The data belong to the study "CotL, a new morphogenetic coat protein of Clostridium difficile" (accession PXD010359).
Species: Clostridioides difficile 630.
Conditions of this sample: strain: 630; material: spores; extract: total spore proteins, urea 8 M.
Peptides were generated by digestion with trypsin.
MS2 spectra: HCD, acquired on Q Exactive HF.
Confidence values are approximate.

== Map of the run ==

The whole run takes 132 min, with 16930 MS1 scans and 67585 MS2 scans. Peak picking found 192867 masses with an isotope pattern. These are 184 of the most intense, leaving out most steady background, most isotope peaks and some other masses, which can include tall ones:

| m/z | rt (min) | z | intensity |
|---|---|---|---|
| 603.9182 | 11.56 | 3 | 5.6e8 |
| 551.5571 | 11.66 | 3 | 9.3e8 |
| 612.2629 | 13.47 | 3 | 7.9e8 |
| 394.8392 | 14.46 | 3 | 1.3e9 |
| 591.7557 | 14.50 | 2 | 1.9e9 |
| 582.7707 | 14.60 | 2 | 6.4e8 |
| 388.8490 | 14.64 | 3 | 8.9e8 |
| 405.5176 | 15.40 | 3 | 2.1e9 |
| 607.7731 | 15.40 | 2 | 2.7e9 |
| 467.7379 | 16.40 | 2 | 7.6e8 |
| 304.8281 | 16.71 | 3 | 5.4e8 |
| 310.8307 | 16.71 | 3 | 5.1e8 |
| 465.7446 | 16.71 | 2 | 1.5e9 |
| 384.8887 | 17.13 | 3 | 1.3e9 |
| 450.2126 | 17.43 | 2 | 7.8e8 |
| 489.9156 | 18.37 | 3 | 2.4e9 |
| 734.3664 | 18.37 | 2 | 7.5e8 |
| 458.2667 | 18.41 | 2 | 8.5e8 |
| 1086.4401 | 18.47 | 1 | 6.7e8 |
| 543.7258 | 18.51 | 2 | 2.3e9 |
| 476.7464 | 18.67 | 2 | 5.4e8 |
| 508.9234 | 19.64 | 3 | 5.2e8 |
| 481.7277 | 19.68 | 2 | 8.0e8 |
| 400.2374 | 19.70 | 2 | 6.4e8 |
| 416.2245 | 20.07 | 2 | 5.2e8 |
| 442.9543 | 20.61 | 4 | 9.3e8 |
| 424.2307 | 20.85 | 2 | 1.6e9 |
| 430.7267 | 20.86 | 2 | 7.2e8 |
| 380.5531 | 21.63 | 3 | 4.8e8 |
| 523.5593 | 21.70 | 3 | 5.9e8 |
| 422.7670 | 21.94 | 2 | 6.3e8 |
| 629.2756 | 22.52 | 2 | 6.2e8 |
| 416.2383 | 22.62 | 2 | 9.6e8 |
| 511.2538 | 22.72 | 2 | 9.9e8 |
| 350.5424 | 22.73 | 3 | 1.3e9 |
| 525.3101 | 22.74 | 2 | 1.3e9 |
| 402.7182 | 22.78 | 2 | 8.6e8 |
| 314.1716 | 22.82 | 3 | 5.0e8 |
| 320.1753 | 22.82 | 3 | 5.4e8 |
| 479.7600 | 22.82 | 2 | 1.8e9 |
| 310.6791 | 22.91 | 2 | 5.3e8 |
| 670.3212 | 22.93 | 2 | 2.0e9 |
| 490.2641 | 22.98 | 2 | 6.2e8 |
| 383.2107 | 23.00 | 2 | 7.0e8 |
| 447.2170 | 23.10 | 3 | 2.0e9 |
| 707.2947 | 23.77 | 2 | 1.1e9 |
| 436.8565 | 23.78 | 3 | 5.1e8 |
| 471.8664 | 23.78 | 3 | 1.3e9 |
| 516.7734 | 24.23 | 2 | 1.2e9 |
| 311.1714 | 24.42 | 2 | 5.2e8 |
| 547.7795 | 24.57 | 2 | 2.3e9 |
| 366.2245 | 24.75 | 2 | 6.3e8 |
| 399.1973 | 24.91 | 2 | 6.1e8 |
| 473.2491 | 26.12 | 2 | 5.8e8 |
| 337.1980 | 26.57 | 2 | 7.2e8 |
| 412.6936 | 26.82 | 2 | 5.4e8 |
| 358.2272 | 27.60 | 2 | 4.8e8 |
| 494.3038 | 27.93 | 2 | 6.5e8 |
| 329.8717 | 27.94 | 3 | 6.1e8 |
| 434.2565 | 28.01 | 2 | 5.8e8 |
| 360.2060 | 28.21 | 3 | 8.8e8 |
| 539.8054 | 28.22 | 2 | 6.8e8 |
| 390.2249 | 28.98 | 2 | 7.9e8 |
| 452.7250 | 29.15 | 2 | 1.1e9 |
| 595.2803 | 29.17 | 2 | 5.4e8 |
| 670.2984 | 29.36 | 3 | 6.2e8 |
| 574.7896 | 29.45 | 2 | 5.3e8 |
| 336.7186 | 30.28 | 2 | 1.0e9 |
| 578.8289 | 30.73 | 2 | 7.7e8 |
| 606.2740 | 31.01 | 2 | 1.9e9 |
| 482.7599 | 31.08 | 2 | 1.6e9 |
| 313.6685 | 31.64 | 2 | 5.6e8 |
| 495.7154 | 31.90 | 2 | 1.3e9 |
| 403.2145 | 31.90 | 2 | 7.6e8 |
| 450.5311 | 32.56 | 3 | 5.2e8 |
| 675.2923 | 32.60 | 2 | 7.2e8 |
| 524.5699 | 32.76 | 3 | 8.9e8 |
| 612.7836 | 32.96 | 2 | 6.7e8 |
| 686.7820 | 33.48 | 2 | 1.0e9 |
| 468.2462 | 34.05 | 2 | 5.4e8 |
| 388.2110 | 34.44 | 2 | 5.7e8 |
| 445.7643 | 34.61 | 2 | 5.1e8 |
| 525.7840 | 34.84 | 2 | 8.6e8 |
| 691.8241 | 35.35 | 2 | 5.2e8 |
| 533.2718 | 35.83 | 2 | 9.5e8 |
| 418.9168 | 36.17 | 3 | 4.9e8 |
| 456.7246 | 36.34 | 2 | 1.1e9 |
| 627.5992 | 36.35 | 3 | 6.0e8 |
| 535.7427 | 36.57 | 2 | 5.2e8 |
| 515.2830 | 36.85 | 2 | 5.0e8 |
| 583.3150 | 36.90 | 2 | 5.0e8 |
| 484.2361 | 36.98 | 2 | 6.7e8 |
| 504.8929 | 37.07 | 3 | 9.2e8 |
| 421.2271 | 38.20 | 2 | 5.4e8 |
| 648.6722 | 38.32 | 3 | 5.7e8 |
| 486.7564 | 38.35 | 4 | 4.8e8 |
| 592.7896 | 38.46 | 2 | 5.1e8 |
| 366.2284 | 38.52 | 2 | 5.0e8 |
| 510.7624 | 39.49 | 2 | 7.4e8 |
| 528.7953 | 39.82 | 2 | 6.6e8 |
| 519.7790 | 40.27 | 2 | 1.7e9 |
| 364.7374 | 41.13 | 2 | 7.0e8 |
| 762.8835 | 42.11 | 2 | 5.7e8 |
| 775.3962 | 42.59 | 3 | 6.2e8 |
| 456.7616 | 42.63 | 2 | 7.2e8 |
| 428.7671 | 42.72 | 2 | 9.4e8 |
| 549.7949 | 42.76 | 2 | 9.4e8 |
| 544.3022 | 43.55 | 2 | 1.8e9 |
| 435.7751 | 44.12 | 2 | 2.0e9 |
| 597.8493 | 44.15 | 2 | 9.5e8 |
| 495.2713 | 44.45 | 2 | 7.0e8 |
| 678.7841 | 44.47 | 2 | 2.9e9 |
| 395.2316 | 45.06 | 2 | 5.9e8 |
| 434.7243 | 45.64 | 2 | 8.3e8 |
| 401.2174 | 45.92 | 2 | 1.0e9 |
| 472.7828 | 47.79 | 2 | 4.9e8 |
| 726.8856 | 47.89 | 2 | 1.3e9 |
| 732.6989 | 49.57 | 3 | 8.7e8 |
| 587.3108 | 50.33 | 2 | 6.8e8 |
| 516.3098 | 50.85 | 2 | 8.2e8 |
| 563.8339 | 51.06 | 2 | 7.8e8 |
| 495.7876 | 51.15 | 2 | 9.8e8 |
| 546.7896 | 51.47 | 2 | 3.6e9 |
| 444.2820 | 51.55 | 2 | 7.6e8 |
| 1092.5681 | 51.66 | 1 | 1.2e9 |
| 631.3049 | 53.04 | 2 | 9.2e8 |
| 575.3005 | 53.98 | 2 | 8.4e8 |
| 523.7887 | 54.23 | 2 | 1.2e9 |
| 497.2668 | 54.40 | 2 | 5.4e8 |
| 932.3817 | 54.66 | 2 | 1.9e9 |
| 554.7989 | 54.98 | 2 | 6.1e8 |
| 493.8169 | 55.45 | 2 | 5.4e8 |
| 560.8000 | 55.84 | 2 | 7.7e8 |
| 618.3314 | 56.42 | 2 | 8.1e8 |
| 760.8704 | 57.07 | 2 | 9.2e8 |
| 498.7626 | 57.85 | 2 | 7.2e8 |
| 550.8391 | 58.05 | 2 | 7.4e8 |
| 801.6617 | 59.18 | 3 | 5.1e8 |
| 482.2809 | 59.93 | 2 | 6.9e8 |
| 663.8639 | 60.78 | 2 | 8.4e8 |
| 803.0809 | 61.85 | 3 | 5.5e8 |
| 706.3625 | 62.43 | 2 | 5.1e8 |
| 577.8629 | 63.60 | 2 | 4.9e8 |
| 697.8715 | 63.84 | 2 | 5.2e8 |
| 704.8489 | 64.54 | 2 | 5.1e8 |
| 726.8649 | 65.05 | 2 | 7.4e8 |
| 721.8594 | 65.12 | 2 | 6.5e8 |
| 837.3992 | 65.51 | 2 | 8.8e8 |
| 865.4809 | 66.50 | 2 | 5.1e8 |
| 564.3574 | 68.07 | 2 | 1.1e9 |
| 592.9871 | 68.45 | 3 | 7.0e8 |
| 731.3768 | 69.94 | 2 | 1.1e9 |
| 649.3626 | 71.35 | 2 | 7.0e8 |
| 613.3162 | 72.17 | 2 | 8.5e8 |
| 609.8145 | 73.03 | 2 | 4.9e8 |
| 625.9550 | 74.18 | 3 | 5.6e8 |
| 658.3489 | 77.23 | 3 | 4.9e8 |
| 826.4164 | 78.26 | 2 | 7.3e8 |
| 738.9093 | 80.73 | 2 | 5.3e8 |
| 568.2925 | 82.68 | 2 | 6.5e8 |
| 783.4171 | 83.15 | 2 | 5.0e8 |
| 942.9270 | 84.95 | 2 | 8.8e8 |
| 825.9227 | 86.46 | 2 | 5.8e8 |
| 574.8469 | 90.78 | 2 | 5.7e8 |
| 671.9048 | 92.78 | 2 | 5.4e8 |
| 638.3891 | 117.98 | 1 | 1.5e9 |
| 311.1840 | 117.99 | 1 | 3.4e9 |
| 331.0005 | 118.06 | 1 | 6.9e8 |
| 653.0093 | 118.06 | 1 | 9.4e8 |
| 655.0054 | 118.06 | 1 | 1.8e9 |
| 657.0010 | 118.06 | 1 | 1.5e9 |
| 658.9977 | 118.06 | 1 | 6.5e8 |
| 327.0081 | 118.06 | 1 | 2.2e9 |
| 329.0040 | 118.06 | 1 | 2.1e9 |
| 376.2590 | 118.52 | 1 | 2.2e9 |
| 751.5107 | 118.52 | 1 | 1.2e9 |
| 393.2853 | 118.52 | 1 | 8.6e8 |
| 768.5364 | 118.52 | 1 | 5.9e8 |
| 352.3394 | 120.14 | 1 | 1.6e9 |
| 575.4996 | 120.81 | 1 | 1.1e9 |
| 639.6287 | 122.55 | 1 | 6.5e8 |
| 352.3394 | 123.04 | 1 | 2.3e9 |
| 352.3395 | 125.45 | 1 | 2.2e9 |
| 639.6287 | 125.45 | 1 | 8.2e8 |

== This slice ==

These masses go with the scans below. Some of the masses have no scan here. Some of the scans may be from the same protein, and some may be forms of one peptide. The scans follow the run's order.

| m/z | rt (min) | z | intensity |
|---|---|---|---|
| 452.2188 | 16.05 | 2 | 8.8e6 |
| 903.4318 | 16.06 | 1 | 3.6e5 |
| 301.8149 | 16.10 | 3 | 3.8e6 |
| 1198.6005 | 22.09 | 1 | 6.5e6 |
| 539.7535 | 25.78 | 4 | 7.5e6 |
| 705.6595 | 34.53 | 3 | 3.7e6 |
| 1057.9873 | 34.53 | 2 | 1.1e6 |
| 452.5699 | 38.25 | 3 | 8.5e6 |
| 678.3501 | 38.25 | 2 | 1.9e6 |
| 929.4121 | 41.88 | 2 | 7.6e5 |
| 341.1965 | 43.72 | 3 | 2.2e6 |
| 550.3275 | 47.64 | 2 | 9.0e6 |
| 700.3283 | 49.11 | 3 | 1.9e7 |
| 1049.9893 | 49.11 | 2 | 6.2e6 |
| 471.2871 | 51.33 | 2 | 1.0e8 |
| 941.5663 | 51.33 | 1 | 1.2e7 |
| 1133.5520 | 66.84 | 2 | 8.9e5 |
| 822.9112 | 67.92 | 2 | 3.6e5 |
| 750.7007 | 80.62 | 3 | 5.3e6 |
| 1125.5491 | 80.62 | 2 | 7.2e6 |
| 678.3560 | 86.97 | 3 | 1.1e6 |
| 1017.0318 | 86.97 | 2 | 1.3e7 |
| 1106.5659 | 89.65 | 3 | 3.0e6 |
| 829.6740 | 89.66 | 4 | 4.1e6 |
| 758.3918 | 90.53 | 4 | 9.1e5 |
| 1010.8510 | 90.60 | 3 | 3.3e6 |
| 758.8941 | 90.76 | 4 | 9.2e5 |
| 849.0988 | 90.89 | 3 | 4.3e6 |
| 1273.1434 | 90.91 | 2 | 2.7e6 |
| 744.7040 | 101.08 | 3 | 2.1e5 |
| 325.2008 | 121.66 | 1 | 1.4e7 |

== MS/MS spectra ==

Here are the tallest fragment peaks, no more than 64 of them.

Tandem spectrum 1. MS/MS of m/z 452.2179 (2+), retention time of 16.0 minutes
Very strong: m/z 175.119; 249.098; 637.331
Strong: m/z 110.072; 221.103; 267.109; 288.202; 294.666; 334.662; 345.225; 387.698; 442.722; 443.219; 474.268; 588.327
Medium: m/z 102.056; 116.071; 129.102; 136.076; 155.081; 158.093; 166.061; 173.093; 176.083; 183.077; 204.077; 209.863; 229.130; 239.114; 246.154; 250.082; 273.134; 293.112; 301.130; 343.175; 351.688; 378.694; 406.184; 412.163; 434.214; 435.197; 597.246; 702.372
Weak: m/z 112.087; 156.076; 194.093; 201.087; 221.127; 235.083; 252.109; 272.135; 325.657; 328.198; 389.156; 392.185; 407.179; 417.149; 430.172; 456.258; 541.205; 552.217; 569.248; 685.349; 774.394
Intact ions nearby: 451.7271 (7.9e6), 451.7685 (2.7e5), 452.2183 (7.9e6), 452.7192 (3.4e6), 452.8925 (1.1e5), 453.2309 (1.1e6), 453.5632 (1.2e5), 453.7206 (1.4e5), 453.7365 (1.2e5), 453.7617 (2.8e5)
Peak identities: y1 +R = 175.119 | y2 +A = 246.154 | y3 +V = 345.225 | y4 +E = 474.268 | y5 +Y = 637.331 | y6 +H = 774.394 | y6²⁺ = 387.698 | b2 +EH = 267.109 | b3 +Y = 430.172 | y1-NH3 = 158.093 | y2-NH3 = 229.130 | y3-NH3 = 328.198 | y4-H2O = 456.258 | y6-H2O²⁺ = 378.694 | b2-H2O = 249.098 | b3-H2O = 412.163 | b4-H2O = 541.205 | a1 = 102.056 | a2 = 239.114 | p-H2O²⁺ = 443.219 | internal-HY-CO = 273.134 | internal-YE = 293.112 | internal-HY = 301.130 | internal-YEV = 392.185 | H immonium = 110.072 | R-NH3 immonium = 112.087 | Y immonium = 136.076
Plausible peptides:
#1 EHYEVAR | 0.99
From: ATP synthase subunit beta (atpD, Q180W5)

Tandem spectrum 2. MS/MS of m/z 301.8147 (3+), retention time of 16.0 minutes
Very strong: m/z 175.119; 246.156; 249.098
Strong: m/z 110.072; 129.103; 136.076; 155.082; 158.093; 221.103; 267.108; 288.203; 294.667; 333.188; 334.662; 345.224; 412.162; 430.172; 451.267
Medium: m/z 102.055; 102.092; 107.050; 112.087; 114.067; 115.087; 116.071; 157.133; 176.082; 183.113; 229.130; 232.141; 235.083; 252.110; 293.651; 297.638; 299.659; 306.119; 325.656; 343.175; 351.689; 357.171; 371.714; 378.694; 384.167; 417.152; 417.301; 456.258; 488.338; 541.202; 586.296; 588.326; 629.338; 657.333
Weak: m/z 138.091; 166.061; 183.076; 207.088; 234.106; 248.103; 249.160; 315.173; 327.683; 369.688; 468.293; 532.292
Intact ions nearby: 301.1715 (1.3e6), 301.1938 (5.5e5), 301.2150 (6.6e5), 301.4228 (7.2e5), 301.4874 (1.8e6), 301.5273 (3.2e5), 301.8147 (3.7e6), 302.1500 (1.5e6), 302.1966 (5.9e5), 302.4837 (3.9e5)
Same neutral mass as scan 1, at another charge and at about the same time. The peaks in common include that scan's b2, b3, y1, y2 and y3.
Peak identities: y1 +R = 175.119 | y2 +A = 246.156 | y3 +V = 345.224 | b2 +EH = 267.108 | b3 +Y = 430.172 | y1-NH3 = 158.093 | y2-NH3 = 229.130 | y4-H2O = 456.258 | y6-H2O²⁺ = 378.694 | b2-H2O = 249.098 | b3-H2O = 412.162 | b4-H2O = 541.202 | a1 = 102.055 | H immonium = 110.072 | R-NH3 immonium = 112.087 | Y immonium = 136.076
Plausible peptides:
#1 EHYEVAR | 0.99
From: ATP synthase subunit beta (atpD, Q180W5)

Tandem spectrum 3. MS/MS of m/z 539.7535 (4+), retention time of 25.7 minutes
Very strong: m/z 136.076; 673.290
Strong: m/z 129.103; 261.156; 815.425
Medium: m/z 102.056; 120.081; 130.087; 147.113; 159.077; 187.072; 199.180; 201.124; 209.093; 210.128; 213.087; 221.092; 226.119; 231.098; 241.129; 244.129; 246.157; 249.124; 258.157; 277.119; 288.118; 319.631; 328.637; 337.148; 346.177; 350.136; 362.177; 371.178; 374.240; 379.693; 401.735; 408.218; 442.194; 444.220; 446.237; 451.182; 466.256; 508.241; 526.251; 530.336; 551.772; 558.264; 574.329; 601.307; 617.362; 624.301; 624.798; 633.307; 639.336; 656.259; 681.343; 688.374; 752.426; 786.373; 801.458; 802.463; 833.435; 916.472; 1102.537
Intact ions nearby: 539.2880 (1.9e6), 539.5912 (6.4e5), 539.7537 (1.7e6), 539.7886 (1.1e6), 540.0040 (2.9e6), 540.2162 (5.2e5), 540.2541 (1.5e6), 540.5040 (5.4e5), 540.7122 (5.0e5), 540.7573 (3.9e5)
Peak identities: nothing assigned
Plausible peptides: unknown

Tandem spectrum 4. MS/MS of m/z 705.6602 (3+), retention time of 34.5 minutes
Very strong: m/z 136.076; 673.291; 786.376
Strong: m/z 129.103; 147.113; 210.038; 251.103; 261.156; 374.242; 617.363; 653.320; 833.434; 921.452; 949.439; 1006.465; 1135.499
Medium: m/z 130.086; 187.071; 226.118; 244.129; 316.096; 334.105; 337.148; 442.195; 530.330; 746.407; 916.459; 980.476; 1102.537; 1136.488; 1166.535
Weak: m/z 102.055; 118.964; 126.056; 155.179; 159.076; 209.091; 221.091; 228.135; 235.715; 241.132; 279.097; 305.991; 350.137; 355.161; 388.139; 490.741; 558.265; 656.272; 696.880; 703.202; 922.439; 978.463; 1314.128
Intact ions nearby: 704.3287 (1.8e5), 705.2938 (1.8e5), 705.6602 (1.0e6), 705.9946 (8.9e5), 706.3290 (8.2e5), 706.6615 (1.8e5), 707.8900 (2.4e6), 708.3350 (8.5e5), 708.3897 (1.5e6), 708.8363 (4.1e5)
Peak identities: y1 +K = 147.113 | y2 +N = 261.156 | y3 +I = 374.242 | y5 +GV = 530.330 | y6 +S = 617.363 | y7 +E = 746.407 | y8 +S = 833.434 | y9 +M(ox) = 980.476 | y9²⁺ = 490.741 | y11 +GE = 1166.535 | b5 = 558.265 | b6 +D = 673.291 | b6²⁺ = 337.148 | b7 +L = 786.376 | b8 +Y = 949.439 | b9 +G = 1006.465 | b10 +E = 1135.499 | y1-H2O = 129.103 | y1-NH3 = 130.086 | y2-NH3 = 244.129 | y11-CH4SO = 1102.537 | b2-NH3 = 241.132 | b6-NH3 = 656.272 | a9 = 978.463 | internal-EG-CO = 159.076 | internal-EG = 187.071 | internal-YG = 221.091 | internal-IN = 228.135 | internal-GEM(ox)-H2O = 316.096 | internal-GEM(ox) = 334.105 | internal-YGE = 350.137 | E immonium = 102.055 | Y immonium = 136.076
Plausible peptides:
#1 TREGNDLYGEM(ox)SESGVINK | 0.99
From: ATP synthase subunit beta (atpD, Q180W5)

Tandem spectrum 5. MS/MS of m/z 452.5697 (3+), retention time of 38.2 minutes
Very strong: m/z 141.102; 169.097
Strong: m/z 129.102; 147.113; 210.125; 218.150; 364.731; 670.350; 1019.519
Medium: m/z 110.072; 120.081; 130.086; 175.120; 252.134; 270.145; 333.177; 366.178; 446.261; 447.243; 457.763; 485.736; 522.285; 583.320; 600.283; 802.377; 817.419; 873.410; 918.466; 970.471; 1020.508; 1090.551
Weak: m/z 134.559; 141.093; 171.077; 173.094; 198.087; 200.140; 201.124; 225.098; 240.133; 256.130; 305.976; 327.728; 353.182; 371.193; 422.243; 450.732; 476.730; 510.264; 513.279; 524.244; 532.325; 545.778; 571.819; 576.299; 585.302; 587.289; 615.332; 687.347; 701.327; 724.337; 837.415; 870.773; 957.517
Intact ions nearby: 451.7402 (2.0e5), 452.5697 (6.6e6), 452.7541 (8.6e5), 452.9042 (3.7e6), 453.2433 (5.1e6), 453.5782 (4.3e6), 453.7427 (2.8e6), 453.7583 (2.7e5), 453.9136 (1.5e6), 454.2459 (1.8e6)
Peak identities: y1 +K = 147.113 | y2 +A = 218.150 | y3 +D = 333.177 | y4 +L = 446.261 | y5 +H = 583.320 | y6 +S = 670.350 | y7 +F = 817.419 | y8 +T = 918.466 | y9 +T = 1019.519 | y9²⁺ = 510.264 | y10 +A = 1090.551 | y10²⁺ = 545.778 | b2 +PA = 169.097 | y1-H2O = 129.102 | y1-NH3 = 130.086 | y2-H2O = 200.140 | y2-NH3 = 201.124 | y8-H2O²⁺ = 450.732 | y11-H2O²⁺ = 585.302 | a2 = 141.102 | internal-AT = 173.094 | internal-SH = 225.098 | internal-APA = 240.133 | internal-PAT-H2O = 252.134 | internal-PAT = 270.145 | internal-HLD = 366.178 | internal-PATT = 371.193 | H immonium = 110.072 | F immonium = 120.081
Plausible peptides:
#1 PAPATTFSHLDAK | 0.99
From: ATP synthase subunit beta (atpD, Q180W5)

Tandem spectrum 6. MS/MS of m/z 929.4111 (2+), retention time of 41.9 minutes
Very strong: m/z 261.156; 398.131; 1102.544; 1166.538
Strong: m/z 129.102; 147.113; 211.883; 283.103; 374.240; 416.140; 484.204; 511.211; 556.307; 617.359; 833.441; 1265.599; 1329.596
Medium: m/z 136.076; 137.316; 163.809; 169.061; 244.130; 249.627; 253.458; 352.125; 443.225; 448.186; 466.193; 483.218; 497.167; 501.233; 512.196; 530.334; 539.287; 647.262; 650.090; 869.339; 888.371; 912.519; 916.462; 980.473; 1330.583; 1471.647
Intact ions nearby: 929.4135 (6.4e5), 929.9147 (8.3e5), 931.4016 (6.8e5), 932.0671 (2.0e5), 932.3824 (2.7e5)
Against scan 4, this peptide measures about 257.15 Da lighter. Recurring here: scan 4's y1, y2, y3, y5, y6, y8, y9 and y11. Shifted by that mass: that scan's b6 to 416.140 (b4 here).
Peak identities: y1 +K = 147.113 | y2 +N = 261.156 | y3 +I = 374.240 | y5 +GV = 530.334 | y6 +S = 617.359 | y8 +SE = 833.441 | y9 +M(ox) = 980.473 | y11 +GE = 1166.538 | y12 +Y = 1329.596 | b4 = 416.140 | y1-H2O = 129.102 | y2-NH3 = 244.130 | y11-CH4SO = 1102.544 | y12-CH4SO = 1265.599 | b2-H2O = 169.061 | b3-H2O = 283.103 | b4-H2O = 398.131 | b5-H2O = 511.211 | b5-NH3 = 512.196 | internal-YGEM(ox) = 497.167 | Y immonium = 136.076
Plausible peptides:
#1 EGNDLYGEM(ox)SESGVINK | 0.99
From: ATP synthase subunit beta (atpD, Q180W5)

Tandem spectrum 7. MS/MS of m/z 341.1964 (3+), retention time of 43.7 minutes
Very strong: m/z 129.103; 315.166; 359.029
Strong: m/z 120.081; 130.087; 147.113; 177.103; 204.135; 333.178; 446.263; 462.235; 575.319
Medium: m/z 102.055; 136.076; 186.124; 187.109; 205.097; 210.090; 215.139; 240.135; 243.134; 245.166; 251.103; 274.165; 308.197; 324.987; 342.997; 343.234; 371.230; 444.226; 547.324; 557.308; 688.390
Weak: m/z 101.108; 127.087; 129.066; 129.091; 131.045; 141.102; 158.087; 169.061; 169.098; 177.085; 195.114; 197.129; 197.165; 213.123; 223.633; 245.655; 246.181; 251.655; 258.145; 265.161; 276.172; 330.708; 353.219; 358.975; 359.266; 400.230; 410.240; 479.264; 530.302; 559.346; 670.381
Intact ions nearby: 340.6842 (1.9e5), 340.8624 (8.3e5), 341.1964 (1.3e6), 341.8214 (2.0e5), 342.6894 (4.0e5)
Peak identities: y1 +K = 147.113 | y2 +G = 204.135 | y3 +E = 333.178 | y4 +L = 446.263 | y4²⁺ = 223.633 | y5 +I = 559.346 | b2 +GF = 205.097 | b4 +KE = 462.235 | b5 +I = 575.319 | y1-H2O = 129.103 | y1-NH3 = 130.087 | y2-H2O = 186.124 | y2-NH3 = 187.109 | y3-H2O = 315.166 | y3-H2O²⁺ = 158.087 | y7-NH3²⁺ = 400.230 | b4-H2O = 444.226 | b5-H2O = 557.308 | a2 = 177.103 | a5 = 547.324 | internal-EI-CO = 215.139 | internal-KE-H2O = 240.135 | internal-EI = 243.134 | internal-KE = 258.145 | internal-FK = 276.172 | internal-KEI-H2O = 353.219 | internal-KEI = 371.230 | K immonium = 101.108 | E immonium = 102.055 | F immonium = 120.081
Plausible peptides:
#1 GFKEILEGK picked at isotope +1 | 0.99
From: ATP synthase subunit beta (atpD, Q180W5)

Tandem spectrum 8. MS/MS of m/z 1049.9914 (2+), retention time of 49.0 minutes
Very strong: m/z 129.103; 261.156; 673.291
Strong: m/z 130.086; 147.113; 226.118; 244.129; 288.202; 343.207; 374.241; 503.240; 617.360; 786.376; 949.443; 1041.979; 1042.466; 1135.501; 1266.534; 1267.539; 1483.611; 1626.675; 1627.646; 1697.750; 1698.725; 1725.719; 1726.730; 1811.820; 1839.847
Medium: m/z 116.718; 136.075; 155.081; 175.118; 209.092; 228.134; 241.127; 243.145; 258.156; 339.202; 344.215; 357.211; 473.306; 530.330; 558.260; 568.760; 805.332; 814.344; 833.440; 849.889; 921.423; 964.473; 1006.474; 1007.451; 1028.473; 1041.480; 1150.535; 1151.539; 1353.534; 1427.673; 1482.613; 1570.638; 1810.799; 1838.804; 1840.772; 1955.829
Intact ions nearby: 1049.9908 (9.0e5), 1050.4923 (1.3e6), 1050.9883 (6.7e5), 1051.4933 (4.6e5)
Against scan 4, this peptide measures about 15.99 Da lighter. Recurring here: scan 4's b9, b10, y1, y2, y3, y5, y6 and y8. Shifted by that mass: that scan's y9 to 964.473, y11 to 1150.535.
Peak identities: y1 +K = 147.113 | y2 +N = 261.156 | y3 +I = 374.241 | y4 +V = 473.306 | y5 +G = 530.330 | y6 +S = 617.360 | y8 +SE = 833.440 | y9 +M = 964.473 | y11 +GE = 1150.535 | y17²⁺ = 921.423 | b2 +TR = 258.156 | b5 +EGN = 558.260 | b6 +D = 673.291 | b7 +L = 786.376 | b8 +Y = 949.443 | b9 +G = 1006.474 | b10 +E = 1135.501 | b11 +M = 1266.534 | b13 +SE = 1482.613 | b15 +SG = 1626.675 | b16 +V = 1725.719 | b17 +I = 1838.804 | y1-H2O = 129.103 | y1-NH3 = 130.086 | y2-H2O = 243.145 | y2-NH3 = 244.129 | y3-NH3 = 357.211 | b2-NH3 = 241.127 | b15-NH3²⁺ = 805.332 | a16 = 1697.750 | p-NH3²⁺ = 1041.480 | internal-IN = 228.134 | Y immonium = 136.075 | y11 13C = 1151.539 | b11 13C = 1267.539 | b16 13C = 1726.730
Plausible peptides:
#1 TREGNDLYGEMSESGVINK | 0.99
From: ATP synthase subunit beta (atpD, Q180W5)

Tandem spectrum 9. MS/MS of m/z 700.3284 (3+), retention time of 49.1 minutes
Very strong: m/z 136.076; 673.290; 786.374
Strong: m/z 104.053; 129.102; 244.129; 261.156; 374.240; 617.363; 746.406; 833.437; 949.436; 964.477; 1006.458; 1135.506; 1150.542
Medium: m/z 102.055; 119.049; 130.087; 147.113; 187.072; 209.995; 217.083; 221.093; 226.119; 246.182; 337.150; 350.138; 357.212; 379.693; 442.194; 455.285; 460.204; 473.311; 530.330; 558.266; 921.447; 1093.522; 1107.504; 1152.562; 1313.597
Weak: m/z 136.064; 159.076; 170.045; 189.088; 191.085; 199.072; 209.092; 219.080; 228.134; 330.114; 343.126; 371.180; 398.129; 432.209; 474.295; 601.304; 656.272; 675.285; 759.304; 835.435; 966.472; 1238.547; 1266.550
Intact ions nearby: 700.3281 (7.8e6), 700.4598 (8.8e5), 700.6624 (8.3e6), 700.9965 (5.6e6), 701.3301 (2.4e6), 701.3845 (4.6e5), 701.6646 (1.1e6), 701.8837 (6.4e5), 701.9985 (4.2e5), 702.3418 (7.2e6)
Same neutral mass as scan 8, in a different charge state and at about the same time. Recurring here: scan 8's y2, y3, y4, y5, y6, y8, y9 and y11.
Peak identities: y1 +K = 147.113 | y2 +N = 261.156 | y3 +I = 374.240 | y4 +V = 473.311 | y5 +G = 530.330 | y6 +S = 617.363 | y7 +E = 746.406 | y8 +S = 833.437 | y9 +M = 964.477 | y10 +E = 1093.522 | y11 +G = 1150.542 | y12 +Y = 1313.597 | b5 = 558.266 | b6 +D = 673.290 | b6²⁺ = 337.150 | b7 +L = 786.374 | b8 +Y = 949.436 | b9 +G = 1006.458 | b10 +E = 1135.506 | b11 +M = 1266.550 | y1-H2O = 129.102 | y1-NH3 = 130.087 | y2-NH3 = 244.129 | y3-NH3 = 357.212 | a8 = 921.447 | a10 = 1107.504 | a11 = 1238.547 | internal-EG-CO = 159.076 | internal-EG = 187.072 | internal-SE-CO = 189.088 | internal-MS-CO = 191.085 | internal-SE-H2O = 199.072 | internal-SE = 217.083 | internal-MS = 219.080 | internal-YG = 221.093 | internal-IN = 228.134 | internal-YGE = 350.138 | E immonium = 102.055 | M immonium = 104.053 | Y immonium = 136.076
Plausible peptides:
#1 TREGNDLYGEMSESGVINK | 0.99
From: ATP synthase subunit beta (atpD, Q180W5)

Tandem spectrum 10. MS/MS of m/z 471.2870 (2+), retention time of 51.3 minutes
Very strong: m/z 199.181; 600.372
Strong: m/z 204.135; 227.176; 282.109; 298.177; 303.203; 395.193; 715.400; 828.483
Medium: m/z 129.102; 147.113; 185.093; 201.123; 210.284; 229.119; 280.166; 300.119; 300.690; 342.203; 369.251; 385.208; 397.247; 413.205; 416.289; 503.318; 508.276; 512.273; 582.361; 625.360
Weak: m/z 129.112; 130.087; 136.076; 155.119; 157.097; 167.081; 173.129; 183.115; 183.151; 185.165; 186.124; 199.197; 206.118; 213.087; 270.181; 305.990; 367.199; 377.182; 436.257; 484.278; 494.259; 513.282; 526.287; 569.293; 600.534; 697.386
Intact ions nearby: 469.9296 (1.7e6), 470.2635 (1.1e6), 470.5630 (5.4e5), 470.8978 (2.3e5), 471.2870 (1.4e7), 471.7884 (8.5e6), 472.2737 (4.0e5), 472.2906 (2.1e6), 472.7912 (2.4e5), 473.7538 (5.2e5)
Peak identities: y1 +K = 147.113 | y2 +G = 204.135 | y3 +V = 303.203 | y4 +I = 416.289 | y5 +S = 503.318 | y6 +P = 600.372 | y6²⁺ = 300.690 | y7 +D = 715.400 | y8 +L = 828.483 | b2 +IL = 227.176 | b3 +D = 342.203 | b5 +PS = 526.287 | y1-H2O = 129.102 | y1-NH3 = 130.087 | y2-H2O = 186.124 | y6-H2O = 582.361 | y7-H2O = 697.386 | b5-H2O = 508.276 | a2 = 199.181 | internal-VG = 157.097 | internal-PS-H2O = 167.081 | internal-SI-CO = 173.129 | internal-SI-H2O = 183.115 | internal-PS = 185.093 | internal-SI = 201.123 | internal-DP = 213.087 | internal-LD = 229.119 | internal-IVG = 270.181 | internal-PSI-H2O = 280.166 | internal-DPS-H2O = 282.109 | internal-PSI = 298.177 | internal-DPS = 300.119 | internal-PSIV = 397.247 | internal-LDPS = 413.205
Plausible peptides:
#1 ILDPSIVGK | 0.99
From: ATP synthase subunit beta (atpD, Q180W5)

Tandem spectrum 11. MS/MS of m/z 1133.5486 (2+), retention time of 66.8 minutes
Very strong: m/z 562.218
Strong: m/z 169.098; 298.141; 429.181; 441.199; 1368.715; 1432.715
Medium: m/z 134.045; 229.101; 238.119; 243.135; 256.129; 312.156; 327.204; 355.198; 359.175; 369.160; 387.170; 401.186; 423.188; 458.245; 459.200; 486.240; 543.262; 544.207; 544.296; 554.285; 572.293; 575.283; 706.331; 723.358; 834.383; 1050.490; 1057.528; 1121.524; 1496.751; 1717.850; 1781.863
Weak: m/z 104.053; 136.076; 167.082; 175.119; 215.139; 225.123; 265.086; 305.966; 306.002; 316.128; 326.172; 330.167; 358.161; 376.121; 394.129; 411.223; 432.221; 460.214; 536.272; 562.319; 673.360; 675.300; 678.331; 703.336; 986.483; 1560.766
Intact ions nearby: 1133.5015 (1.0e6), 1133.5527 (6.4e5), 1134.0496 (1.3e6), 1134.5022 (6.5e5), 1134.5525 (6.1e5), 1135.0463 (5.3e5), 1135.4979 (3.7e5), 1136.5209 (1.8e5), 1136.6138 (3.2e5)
Peak identities: y1 +R = 175.119 | y3 +QE = 432.221 | y6 +GAL = 673.360 | y9 +TEM(ox) = 1050.490 | y10 +A = 1121.524 | y13 +PTL = 1432.715 | y14 +Q = 1560.766 | b2 +MP = 229.101 | b3 +S = 316.128 | b4 +A = 387.170 | b5 +V = 486.240 | b6 +G = 543.262 | b7 +Y = 706.331 | b8 +Q = 834.383 | y10-CH4SO = 1057.528 | y13-CH4SO = 1368.715 | b4-H2O = 369.160 | a4 = 359.175 | a5 = 458.245 | a7 = 678.331 | M immonium = 104.053 | Y immonium = 136.076
Plausible peptides:
#1 MPSAVGYQPTLATEM(ox)GALQER | 0.99
From: ATP synthase subunit beta (atpD, Q180W5)

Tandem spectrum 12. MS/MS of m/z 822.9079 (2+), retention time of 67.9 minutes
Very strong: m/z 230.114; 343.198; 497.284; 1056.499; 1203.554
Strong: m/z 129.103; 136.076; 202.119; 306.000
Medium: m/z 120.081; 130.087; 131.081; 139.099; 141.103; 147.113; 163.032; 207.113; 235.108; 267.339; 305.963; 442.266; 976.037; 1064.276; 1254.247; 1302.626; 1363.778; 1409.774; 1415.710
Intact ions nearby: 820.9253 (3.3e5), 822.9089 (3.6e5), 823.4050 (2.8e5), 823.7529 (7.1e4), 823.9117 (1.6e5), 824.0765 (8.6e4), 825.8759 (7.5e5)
Peak identities: y5 = 497.284 | y10 = 1056.499 | y11 +F = 1203.554 | y12 +V = 1302.626 | y13 +L = 1415.710 | b2 +(cam)-TA = 230.114 | b3 +L = 343.198 | b4 +V = 442.266 | a1 = 131.081 | a2 = 202.119 | F immonium = 120.081
Plausible peptides:
#1 (cam)-TALVFGQMNEPPGAR | 0.35
From: ATP synthase subunit beta (atpD, Q180W5), if the peptide is right

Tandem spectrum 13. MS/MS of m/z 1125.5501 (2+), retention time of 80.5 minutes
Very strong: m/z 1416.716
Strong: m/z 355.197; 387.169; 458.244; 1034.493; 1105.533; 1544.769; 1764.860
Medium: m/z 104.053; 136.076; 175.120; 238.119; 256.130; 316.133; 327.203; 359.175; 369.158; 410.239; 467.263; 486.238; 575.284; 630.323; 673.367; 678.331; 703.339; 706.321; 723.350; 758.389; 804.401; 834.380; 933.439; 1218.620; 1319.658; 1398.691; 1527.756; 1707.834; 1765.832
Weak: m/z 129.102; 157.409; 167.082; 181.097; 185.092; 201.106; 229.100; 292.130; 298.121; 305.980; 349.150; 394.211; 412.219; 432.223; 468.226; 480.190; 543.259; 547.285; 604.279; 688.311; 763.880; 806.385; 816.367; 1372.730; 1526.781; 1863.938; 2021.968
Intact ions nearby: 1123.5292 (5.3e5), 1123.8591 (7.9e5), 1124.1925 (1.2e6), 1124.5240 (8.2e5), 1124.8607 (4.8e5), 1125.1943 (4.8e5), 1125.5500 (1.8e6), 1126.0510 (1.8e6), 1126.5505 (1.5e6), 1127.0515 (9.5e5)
Against scan 11, this peptide measures about 16.00 Da lighter. Recurring here: that scan's b4, b5, b6, b7, b8, y1, y3 and y6. Shifted by that mass: scan 11's y9 to 1034.493, y10 to 1105.533, y13 to 1416.716, y14 to 1544.769.
Peak identities: y1 +R = 175.120 | y3 +QE = 432.223 | y6 +GAL = 673.367 | y7 +M = 804.401 | y8 +E = 933.439 | y9 +T = 1034.493 | y10 +A = 1105.533 | y11 +L = 1218.620 | y12 +T = 1319.658 | y13 +P = 1416.716 | y14 +Q = 1544.769 | y15 +Y = 1707.834 | y16 +G = 1764.860 | y17 +V = 1863.938 | y19 +SA = 2021.968 | b2 +MP = 229.100 | b3 +S = 316.133 | b4 +A = 387.169 | b5 +V = 486.238 | b6 +G = 543.259 | b7 +Y = 706.321 | b8 +Q = 834.380 | y13-H2O = 1398.691 | y14-H2O = 1526.781 | y14-NH3 = 1527.756 | y14-H2O²⁺ = 763.880 | b3-H2O = 298.121 | b4-H2O = 369.158 | b5-H2O = 468.226 | b7-H2O = 688.311 | b8-H2O = 816.367 | a2 = 201.106 | a4 = 359.175 | a5 = 458.244 | a7 = 678.331 | a8 = 806.385 | internal-PS-H2O = 167.082 | internal-PS = 185.092 | internal-PSA-H2O = 238.119 | internal-PSA = 256.130 | internal-YQ = 292.130 | internal-GYQ = 349.150 | internal-PSAV = 355.197 | internal-PSAVG = 412.219 | internal-PSAVGY = 575.284 | M immonium = 104.053 | Y immonium = 136.076
Plausible peptides:
#1 MPSAVGYQPTLATEMGALQER | 0.99
From: ATP synthase subunit beta (atpD, Q180W5)

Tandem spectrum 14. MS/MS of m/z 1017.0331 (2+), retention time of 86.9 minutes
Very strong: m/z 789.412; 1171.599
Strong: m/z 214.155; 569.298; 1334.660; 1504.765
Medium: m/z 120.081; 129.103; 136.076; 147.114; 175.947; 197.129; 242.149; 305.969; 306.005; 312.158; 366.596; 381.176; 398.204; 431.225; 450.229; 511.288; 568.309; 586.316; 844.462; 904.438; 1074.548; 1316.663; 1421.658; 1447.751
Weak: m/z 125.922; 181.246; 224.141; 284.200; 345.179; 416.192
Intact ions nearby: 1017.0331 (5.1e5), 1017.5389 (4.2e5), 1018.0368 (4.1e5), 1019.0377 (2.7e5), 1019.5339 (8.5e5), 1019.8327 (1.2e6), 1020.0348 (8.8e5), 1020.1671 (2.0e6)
Peak identities: y4 = 450.229 | y7 +PLE = 789.412 | y8 +D = 904.438 | y10 +AV = 1074.548 | y11 +P = 1171.599 | y12 +Y = 1334.660 | y13 +I = 1447.751 | y14 +G = 1504.765 | b2 +QI = 242.149 | b6 = 586.316 | y12-H2O = 1316.663 | b2-H2O = 224.141 | b3-NH3 = 312.158 | b4-H2O = 398.204 | b5-H2O = 511.288 | b6-H2O = 568.309 | b6-NH3 = 569.298 | b8-H2O = 844.462 | a2 = 214.155 | internal-SSLG = 345.179 | Y immonium = 136.076
Plausible peptides:
#1 QISSLGIYPAVDPLESTSR | 0.99
From: ATP synthase subunit beta (atpD, Q180W5)

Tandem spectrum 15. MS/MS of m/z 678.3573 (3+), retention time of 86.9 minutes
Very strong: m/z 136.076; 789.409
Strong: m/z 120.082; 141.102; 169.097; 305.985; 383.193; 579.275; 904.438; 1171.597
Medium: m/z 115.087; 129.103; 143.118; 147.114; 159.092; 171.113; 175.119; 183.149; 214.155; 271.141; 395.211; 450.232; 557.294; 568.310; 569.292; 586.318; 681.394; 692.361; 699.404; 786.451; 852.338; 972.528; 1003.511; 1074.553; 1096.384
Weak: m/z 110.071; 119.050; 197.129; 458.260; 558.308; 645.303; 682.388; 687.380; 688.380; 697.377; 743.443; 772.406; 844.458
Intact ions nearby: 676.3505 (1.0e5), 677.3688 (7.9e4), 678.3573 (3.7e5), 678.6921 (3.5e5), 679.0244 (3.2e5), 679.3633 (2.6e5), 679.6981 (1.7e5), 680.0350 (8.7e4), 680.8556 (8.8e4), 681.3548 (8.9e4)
The same neutral mass as scan 14, at another charge and at about the same time. Recurring here: scan 14's b6, y4, y7, y8, y10 and y11.
Peak identities: y1 +R = 175.119 | y4 +STS = 450.232 | y5 +E = 579.275 | y6 +L = 692.361 | y7 +P = 789.409 | y7²⁺ = 395.211 | y8 +D = 904.438 | y9 +V = 1003.511 | y10 +A = 1074.553 | y11 +P = 1171.597 | b6 = 586.318 | b7 +I = 699.404 | b6-H2O = 568.310 | b6-NH3 = 569.292 | b7-H2O = 681.394 | b7-NH3 = 682.388 | b8-H2O = 844.458 | a2 = 214.155 | internal-PA-CO = 141.102 | internal-LG-CO = 143.118 | internal-PA = 169.097 | internal-LG = 171.113 | internal-PAVD = 383.193 | Y immonium = 136.076
Plausible peptides:
#1 QISSLGIYPAVDPLESTSR | 0.99
From: ATP synthase subunit beta (atpD, Q180W5)

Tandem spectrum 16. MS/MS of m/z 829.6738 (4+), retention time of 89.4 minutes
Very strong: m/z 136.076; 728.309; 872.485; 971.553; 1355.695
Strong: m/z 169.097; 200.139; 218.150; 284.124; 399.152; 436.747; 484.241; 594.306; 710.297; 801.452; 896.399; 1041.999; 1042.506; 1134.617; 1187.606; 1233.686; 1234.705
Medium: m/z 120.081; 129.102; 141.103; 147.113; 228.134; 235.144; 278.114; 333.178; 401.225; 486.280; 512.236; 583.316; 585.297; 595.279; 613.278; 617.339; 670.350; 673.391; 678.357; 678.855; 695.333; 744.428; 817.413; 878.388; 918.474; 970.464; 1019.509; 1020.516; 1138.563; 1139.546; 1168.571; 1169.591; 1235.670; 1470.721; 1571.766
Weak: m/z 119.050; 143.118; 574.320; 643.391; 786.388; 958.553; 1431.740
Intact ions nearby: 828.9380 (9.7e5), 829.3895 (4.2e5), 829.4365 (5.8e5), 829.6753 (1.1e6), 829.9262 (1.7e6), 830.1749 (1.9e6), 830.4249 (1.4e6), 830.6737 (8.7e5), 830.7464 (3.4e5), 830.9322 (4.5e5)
Relative to scan 5, this peptide measures about 1959.98 Da heavier. The peaks in common include scan 5's y1, y2, y3, y5, y6, y7, y8 and y9.
Peak identities: y1 +K = 147.113 | y2 +A = 218.150 | y3 +D = 333.178 | y5 +HL = 583.316 | y6 +S = 670.350 | y7 +F = 817.413 | y8 +T = 918.474 | y9 +T = 1019.509 | y11 +PA = 1187.606 | y11²⁺ = 594.306 | y13 +PA = 1355.695 | y13²⁺ = 678.357 | y14 +D = 1470.721 | y15 +T = 1571.766 | y15²⁺ = 786.388 | y20²⁺ = 1041.999 | b6 = 574.320 | b7 +V = 673.391 | b8 +Q = 801.452 | b8²⁺ = 401.225 | b9 +A = 872.485 | b9²⁺ = 436.747 | b10 +V = 971.553 | b10²⁺ = 486.280 | b11 +Y = 1134.617 | b12 +V = 1233.686 | b12²⁺ = 617.339 | y1-H2O = 129.102 | y2-H2O = 200.139 | y11-H2O = 1169.591 | y11-H2O²⁺ = 585.297 | b2-NH3 = 169.097 | b5-H2O²⁺ = 235.144 | b20-H2O²⁺ = 1020.516 | internal-VQ = 228.134 | internal-PAD = 284.124 | internal-PADD = 399.152 | internal-PADDL = 512.236 | F immonium = 120.081 | Y immonium = 136.076 | y13²⁺ 13C = 678.855 | y20²⁺ 13C = 1042.506
Plausible peptides:
#1 KGSITSVQAVYVPADDLTDPAPATTFSHLDAK | 0.99
From: ATP synthase subunit beta (atpD, Q180W5)

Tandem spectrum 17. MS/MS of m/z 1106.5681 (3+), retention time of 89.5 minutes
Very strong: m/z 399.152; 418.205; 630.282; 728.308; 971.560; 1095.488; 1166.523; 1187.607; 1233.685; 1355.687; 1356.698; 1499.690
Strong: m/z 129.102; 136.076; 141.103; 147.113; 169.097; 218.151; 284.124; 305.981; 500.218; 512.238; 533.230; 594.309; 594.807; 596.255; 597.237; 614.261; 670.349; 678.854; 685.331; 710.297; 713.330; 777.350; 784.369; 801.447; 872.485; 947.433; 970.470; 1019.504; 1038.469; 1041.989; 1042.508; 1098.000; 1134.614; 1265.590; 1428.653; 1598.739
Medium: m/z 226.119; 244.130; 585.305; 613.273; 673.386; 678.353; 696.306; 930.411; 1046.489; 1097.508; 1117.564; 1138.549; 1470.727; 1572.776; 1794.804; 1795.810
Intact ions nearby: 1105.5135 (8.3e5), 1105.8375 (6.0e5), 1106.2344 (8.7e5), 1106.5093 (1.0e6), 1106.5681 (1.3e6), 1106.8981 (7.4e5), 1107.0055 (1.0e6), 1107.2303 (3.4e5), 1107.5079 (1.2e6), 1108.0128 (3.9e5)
Peak identities: y1 +K = 147.113 | y2 +A = 218.151 | y6 = 670.349 | y9 +TTF = 1019.504 | y11 +PA = 1187.607 | y11²⁺ = 594.309 | y13 +PA = 1355.687 | y13²⁺ = 678.353 | y14 +D = 1470.727 | b7 = 673.386 | b8 +Q = 801.447 | b9 +A = 872.485 | b10 +V = 971.560 | b11 +Y = 1134.614 | b12 +V = 1233.685 | y1-H2O = 129.102 | y11-H2O²⁺ = 585.305 | b2-NH3 = 169.097 | internal-PAD = 284.124 | internal-PADD = 399.152 | internal-PADDL = 512.238 | Y immonium = 136.076 | y11²⁺ 13C = 594.807 | y13²⁺ 13C = 678.854 | y13 13C = 1356.698
Plausible peptides:
#1 KGSITSVQAVYVPADDLTDPAPATTFSHLDAK picked at isotope +2 | 0.90
From: ATP synthase subunit beta (atpD, Q180W5)

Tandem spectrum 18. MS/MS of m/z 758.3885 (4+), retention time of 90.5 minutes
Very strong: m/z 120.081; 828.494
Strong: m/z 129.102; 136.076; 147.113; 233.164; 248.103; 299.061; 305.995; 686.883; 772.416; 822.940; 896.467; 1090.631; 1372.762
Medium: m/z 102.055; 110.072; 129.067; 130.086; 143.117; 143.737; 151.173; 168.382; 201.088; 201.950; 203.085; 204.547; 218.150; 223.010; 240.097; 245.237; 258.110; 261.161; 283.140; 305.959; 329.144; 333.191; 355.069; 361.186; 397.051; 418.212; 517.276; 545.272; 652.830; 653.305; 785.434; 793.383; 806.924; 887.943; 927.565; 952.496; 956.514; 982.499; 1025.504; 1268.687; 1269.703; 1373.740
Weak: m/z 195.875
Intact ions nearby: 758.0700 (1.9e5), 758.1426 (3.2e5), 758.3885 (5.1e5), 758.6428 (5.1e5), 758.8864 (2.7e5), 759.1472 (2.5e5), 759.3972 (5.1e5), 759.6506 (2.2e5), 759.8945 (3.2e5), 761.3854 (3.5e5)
Peak identities: y7 = 828.494 | y8 +V = 927.565 | y9 +Y = 1090.631 | y12 +PGQ = 1372.762 | y12²⁺ = 686.883 | y14²⁺ +GN = 772.416 | y15²⁺ +T = 822.940 | y16²⁺ +F = 896.467 | b2 +FL = 261.161 | b5-H2O = 545.272 | b7-H2O = 793.383 | a2 = 233.164 | internal-AE = 201.088 | internal-EQ-H2O = 240.097 | internal-EQ = 258.110 | internal-PGQ = 283.140 | internal-AEQ = 329.144 | E immonium = 102.055 | F immonium = 120.081 | Y immonium = 136.076
Plausible peptides:
#1 FLSQSFTVAEQFTGNPGQYVPVKETVR picked at isotope +1 | 0.85
#2 FLSQSFTVAEQ(deam)FTGNPGQYVPVKETVR | 0.05
The 1 Da shift has two readings: isotope or deamidation.
From: ATP synthase subunit beta (atpD, Q180W5)

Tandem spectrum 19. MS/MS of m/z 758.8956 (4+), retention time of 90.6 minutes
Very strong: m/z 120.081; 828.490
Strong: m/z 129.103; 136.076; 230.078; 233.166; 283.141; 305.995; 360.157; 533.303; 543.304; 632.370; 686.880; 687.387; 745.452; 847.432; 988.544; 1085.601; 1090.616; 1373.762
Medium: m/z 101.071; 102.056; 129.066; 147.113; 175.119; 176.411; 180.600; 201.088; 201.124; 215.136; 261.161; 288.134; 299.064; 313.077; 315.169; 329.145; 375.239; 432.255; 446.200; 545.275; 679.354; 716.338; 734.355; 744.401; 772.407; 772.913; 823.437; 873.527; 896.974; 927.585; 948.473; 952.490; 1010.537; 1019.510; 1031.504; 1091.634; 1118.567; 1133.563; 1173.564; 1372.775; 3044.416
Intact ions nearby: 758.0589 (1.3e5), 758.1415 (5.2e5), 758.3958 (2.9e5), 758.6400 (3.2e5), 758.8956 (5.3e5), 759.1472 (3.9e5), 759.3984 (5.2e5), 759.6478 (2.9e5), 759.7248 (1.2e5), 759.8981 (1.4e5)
Peak identities: y1 +R = 175.119 | y3 +TV = 375.239 | y5 +KE = 632.370 | y7 +PV = 828.490 | y8 +V = 927.585 | y9 +Y = 1090.616 | y12 +PGQ = 1372.775 | y12²⁺ = 686.880 | y13²⁺ +N(deam) = 744.401 | y14²⁺ +G = 772.913 | y15²⁺ +T = 823.437 | y16²⁺ +F = 896.974 | b2 +FL = 261.161 | y17-NH3²⁺ = 952.490 | b5-H2O = 545.275 | a2 = 233.166 | internal-AE = 201.088 | internal-LS = 201.124 | internal-PGQ = 283.141 | internal-AEQ = 329.145 | Q immonium = 101.071 | E immonium = 102.056 | F immonium = 120.081 | Y immonium = 136.076 | y12²⁺ 13C = 687.387
Plausible peptides:
#1 FLSQSFTVAEQFTGN(deam)PGQYVPVKETVR picked at isotope +2 | 0.65
#2 FLSQSFTVAEQFTGNPGQYVPVKETVR picked at isotope +3 | 0.25
The 1 Da shift has two readings: isotope or deamidation.
From: ATP synthase subunit beta (atpD, Q180W5)
Probably mixed in: RLDDAYITANKNTIPFDPNGALVTSGIR/4 at m/z 758.90, with y5 = 533.303 | b6 = 734.355 | b7 = 847.432 | b10 = 1133.563

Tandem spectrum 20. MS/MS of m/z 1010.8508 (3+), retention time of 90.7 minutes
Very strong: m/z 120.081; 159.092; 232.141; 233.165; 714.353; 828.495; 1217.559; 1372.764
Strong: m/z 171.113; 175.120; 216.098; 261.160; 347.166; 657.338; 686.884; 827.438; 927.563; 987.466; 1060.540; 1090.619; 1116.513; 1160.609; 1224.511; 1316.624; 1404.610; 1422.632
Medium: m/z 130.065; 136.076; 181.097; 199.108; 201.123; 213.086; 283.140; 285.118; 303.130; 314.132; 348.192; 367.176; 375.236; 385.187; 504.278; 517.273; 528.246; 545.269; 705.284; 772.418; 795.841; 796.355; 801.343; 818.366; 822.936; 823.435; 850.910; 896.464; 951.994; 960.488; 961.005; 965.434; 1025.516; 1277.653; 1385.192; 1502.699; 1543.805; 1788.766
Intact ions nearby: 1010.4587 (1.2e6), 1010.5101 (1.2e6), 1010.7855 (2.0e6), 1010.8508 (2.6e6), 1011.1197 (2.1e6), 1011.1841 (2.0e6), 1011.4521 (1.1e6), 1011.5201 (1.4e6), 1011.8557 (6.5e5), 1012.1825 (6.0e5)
Peak identities: y1 +R = 175.120 | y3 +TV = 375.236 | y4 +E = 504.278 | y7 +PVK = 828.495 | y8 +V = 927.563 | y9 +Y = 1090.619 | y12 +PGQ = 1372.764 | y12²⁺ = 686.884 | y14 +GN = 1543.805 | y14²⁺ = 772.418 | y15²⁺ +T = 822.936 | y16²⁺ +F = 896.464 | y17²⁺ +Q = 960.488 | y19²⁺ +AE = 1060.540 | y21²⁺ +TV = 1160.609 | y23²⁺ +SF = 1277.653 | y25²⁺ +SQ = 1385.192 | b2 +FL = 261.160 | b3 +S = 348.192 | y17-NH3²⁺ = 951.994 | b5-H2O = 545.269 | a2 = 233.165 | internal-VA = 171.113 | internal-LS = 201.123 | internal-SQ = 216.098 | internal-PGQ = 283.140 | internal-SQS-H2O = 285.118 | internal-SQS = 303.130 | F immonium = 120.081 | Y immonium = 136.076 | y15²⁺ 13C = 823.435
Plausible peptides:
#1 FLSQSFTVAEQFTGNPGQYVPVKETVR picked at isotope +1 | 0.99
From: ATP synthase subunit beta (atpD, Q180W5)

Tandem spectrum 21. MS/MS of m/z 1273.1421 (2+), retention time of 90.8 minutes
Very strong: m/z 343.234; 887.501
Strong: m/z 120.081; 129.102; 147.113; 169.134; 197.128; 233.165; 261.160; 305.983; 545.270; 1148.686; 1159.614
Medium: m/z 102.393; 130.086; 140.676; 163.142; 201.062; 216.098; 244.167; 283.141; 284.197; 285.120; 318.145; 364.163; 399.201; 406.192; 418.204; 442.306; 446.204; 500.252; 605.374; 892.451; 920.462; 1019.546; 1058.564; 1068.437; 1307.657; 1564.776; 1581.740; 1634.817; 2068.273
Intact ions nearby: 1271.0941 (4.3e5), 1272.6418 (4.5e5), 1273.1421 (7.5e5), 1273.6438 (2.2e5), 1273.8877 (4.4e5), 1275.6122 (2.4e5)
Peak identities: y1 +K = 147.113 | y3 +PV = 343.234 | y4 +V = 442.306 | y8 = 887.501 | y10 +GN = 1058.564 | y11 +T = 1159.614 | y15 = 1634.817 | b2 +FL = 261.160 | y1-H2O = 129.102 | y1-NH3 = 130.086 | b5-H2O = 545.270 | b8-H2O = 892.451 | a2 = 233.165 | internal-VP-CO = 169.134 | internal-VP = 197.128 | internal-SQ = 216.098 | internal-PGQ = 283.141 | internal-PGQY = 446.204 | F immonium = 120.081
Plausible peptides:
#1 FLSQSFTVAEQFTGNPGQYVPVK picked at isotope +1 | 0.90
From: ATP synthase subunit beta (atpD, Q180W5)

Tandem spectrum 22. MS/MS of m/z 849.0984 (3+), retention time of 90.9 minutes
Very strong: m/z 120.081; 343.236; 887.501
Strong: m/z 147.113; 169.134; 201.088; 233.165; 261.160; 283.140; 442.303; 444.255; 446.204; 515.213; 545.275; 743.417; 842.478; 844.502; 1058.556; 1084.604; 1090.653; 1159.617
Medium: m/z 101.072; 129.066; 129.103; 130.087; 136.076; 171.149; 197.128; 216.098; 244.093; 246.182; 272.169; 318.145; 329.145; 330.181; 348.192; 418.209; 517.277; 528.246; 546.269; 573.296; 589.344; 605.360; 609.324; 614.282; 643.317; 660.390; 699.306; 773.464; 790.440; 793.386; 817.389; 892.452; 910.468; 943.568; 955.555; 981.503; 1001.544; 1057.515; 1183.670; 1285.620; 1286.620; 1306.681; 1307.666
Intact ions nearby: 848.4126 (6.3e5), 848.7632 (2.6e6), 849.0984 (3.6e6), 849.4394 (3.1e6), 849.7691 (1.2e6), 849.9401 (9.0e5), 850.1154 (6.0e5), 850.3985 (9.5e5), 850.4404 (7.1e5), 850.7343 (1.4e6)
Peak identities: y1 +K = 147.113 | y2 +V = 246.182 | y3 +P = 343.236 | y4 +V = 442.303 | y5 +Y = 605.360 | y7 +GQ = 790.440 | y8 +P = 887.501 | y8²⁺ = 444.255 | y9 +N = 1001.544 | y10 +G = 1058.556 | y11 +T = 1159.617 | y12 +F = 1306.681 | b2 +FL = 261.160 | b3 +S = 348.192 | b8 = 910.468 | b9 +A = 981.503 | y1-H2O = 129.103 | y1-NH3 = 130.087 | b3-H2O = 330.181 | b5-H2O = 545.275 | b7-H2O = 793.386 | b8-H2O = 892.452 | a2 = 233.165 | internal-VP-CO = 169.134 | internal-VP = 197.128 | internal-AE = 201.088 | internal-SQ = 216.098 | internal-PGQ = 283.140 | internal-AEQ = 329.145 | internal-PGQY = 446.204 | Q immonium = 101.072 | F immonium = 120.081 | Y immonium = 136.076
Plausible peptides:
#1 FLSQSFTVAEQFTGNPGQYVPVK picked at isotope +1 | 0.99
From: ATP synthase subunit beta (atpD, Q180W5)

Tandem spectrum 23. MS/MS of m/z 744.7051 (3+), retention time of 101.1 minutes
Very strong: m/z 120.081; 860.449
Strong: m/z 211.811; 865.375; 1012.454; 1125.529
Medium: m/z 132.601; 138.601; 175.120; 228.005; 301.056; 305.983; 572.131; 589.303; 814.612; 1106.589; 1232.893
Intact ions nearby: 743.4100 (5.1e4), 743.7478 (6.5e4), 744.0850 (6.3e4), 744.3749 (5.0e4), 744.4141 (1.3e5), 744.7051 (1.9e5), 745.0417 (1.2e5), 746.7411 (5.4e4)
Peak identities: y1 +R = 175.120 | y5 = 589.303 | y8 +GTI = 860.449 | y10 +FV = 1106.589 | b8 = 865.375 | b9 +F = 1012.454 | b10 +L = 1125.529 | F immonium = 120.081
Plausible peptides:
#1 HDDLPESAFLFVGTIEDAVR picked at isotope +1 | 0.90
From: ATP synthase subunit beta (atpD, Q180W5)

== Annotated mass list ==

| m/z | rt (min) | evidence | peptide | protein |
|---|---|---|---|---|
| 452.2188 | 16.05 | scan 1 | EHYEVAR | atpD |
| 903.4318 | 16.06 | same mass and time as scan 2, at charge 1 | EHYEVAR | atpD |
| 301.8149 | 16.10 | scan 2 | EHYEVAR | atpD |
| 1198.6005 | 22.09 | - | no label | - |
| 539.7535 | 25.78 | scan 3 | no label | - |
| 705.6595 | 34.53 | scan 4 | TREGNDLYGEM(ox)SESGVINK | atpD |
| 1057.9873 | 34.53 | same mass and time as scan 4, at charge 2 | TREGNDLYGEM(ox)SESGVINK | atpD |
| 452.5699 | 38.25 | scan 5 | PAPATTFSHLDAK | atpD |
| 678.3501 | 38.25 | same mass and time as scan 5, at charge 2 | PAPATTFSHLDAK | atpD |
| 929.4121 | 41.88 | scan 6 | EGNDLYGEM(ox)SESGVINK | atpD |
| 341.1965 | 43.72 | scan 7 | GFKEILEGK picked at isotope +1 | atpD |
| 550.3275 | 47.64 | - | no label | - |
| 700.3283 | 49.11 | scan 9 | TREGNDLYGEMSESGVINK | atpD |
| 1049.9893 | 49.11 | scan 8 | TREGNDLYGEMSESGVINK | atpD |
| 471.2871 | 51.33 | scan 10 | ILDPSIVGK | atpD |
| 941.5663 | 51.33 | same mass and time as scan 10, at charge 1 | ILDPSIVGK | atpD |
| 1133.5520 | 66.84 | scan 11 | MPSAVGYQPTLATEM(ox)GALQER | atpD |
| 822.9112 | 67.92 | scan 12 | (cam)-TALVFGQMNEPPGAR (only a guess) | atpD, if the peptide is right |
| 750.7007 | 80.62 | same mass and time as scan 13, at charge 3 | MPSAVGYQPTLATEMGALQER | atpD |
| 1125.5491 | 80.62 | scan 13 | MPSAVGYQPTLATEMGALQER | atpD |
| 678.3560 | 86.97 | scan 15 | QISSLGIYPAVDPLESTSR | atpD |
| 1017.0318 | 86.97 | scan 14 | QISSLGIYPAVDPLESTSR | atpD |
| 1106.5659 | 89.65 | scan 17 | KGSITSVQAVYVPADDLTDPAPATTFSHLDAK picked at isotope +2 | atpD |
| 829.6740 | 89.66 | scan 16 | KGSITSVQAVYVPADDLTDPAPATTFSHLDAK | atpD |
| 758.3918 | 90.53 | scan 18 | FLSQSFTVAEQFTGNPGQYVPVKETVR picked at isotope +1 | atpD |
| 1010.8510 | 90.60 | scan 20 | FLSQSFTVAEQFTGNPGQYVPVKETVR picked at isotope +1 | atpD |
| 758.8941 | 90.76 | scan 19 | FLSQSFTVAEQFTGN(deam)PGQYVPVKETVR picked at isotope +2 (uncertain) | atpD |
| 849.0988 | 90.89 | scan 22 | FLSQSFTVAEQFTGNPGQYVPVK picked at isotope +1 | atpD |
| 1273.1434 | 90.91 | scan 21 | FLSQSFTVAEQFTGNPGQYVPVK picked at isotope +1 | atpD |
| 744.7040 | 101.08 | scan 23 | HDDLPESAFLFVGTIEDAVR picked at isotope +1 | atpD |
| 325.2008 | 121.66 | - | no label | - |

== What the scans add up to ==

- Scans 1, 2, 4, 5, 6, 7, 8, 9, 10, 11, 13, 14, 15, 16, 17, 18, 19, 20, 21, 22 and 23: 12 peptides of ATP synthase subunit beta (atpD, Q180W5). These scans cover residues 186-204, 265-285, 291-322, 328-362 and 403-458 of its 464 residues. Scan 12 may belong here too.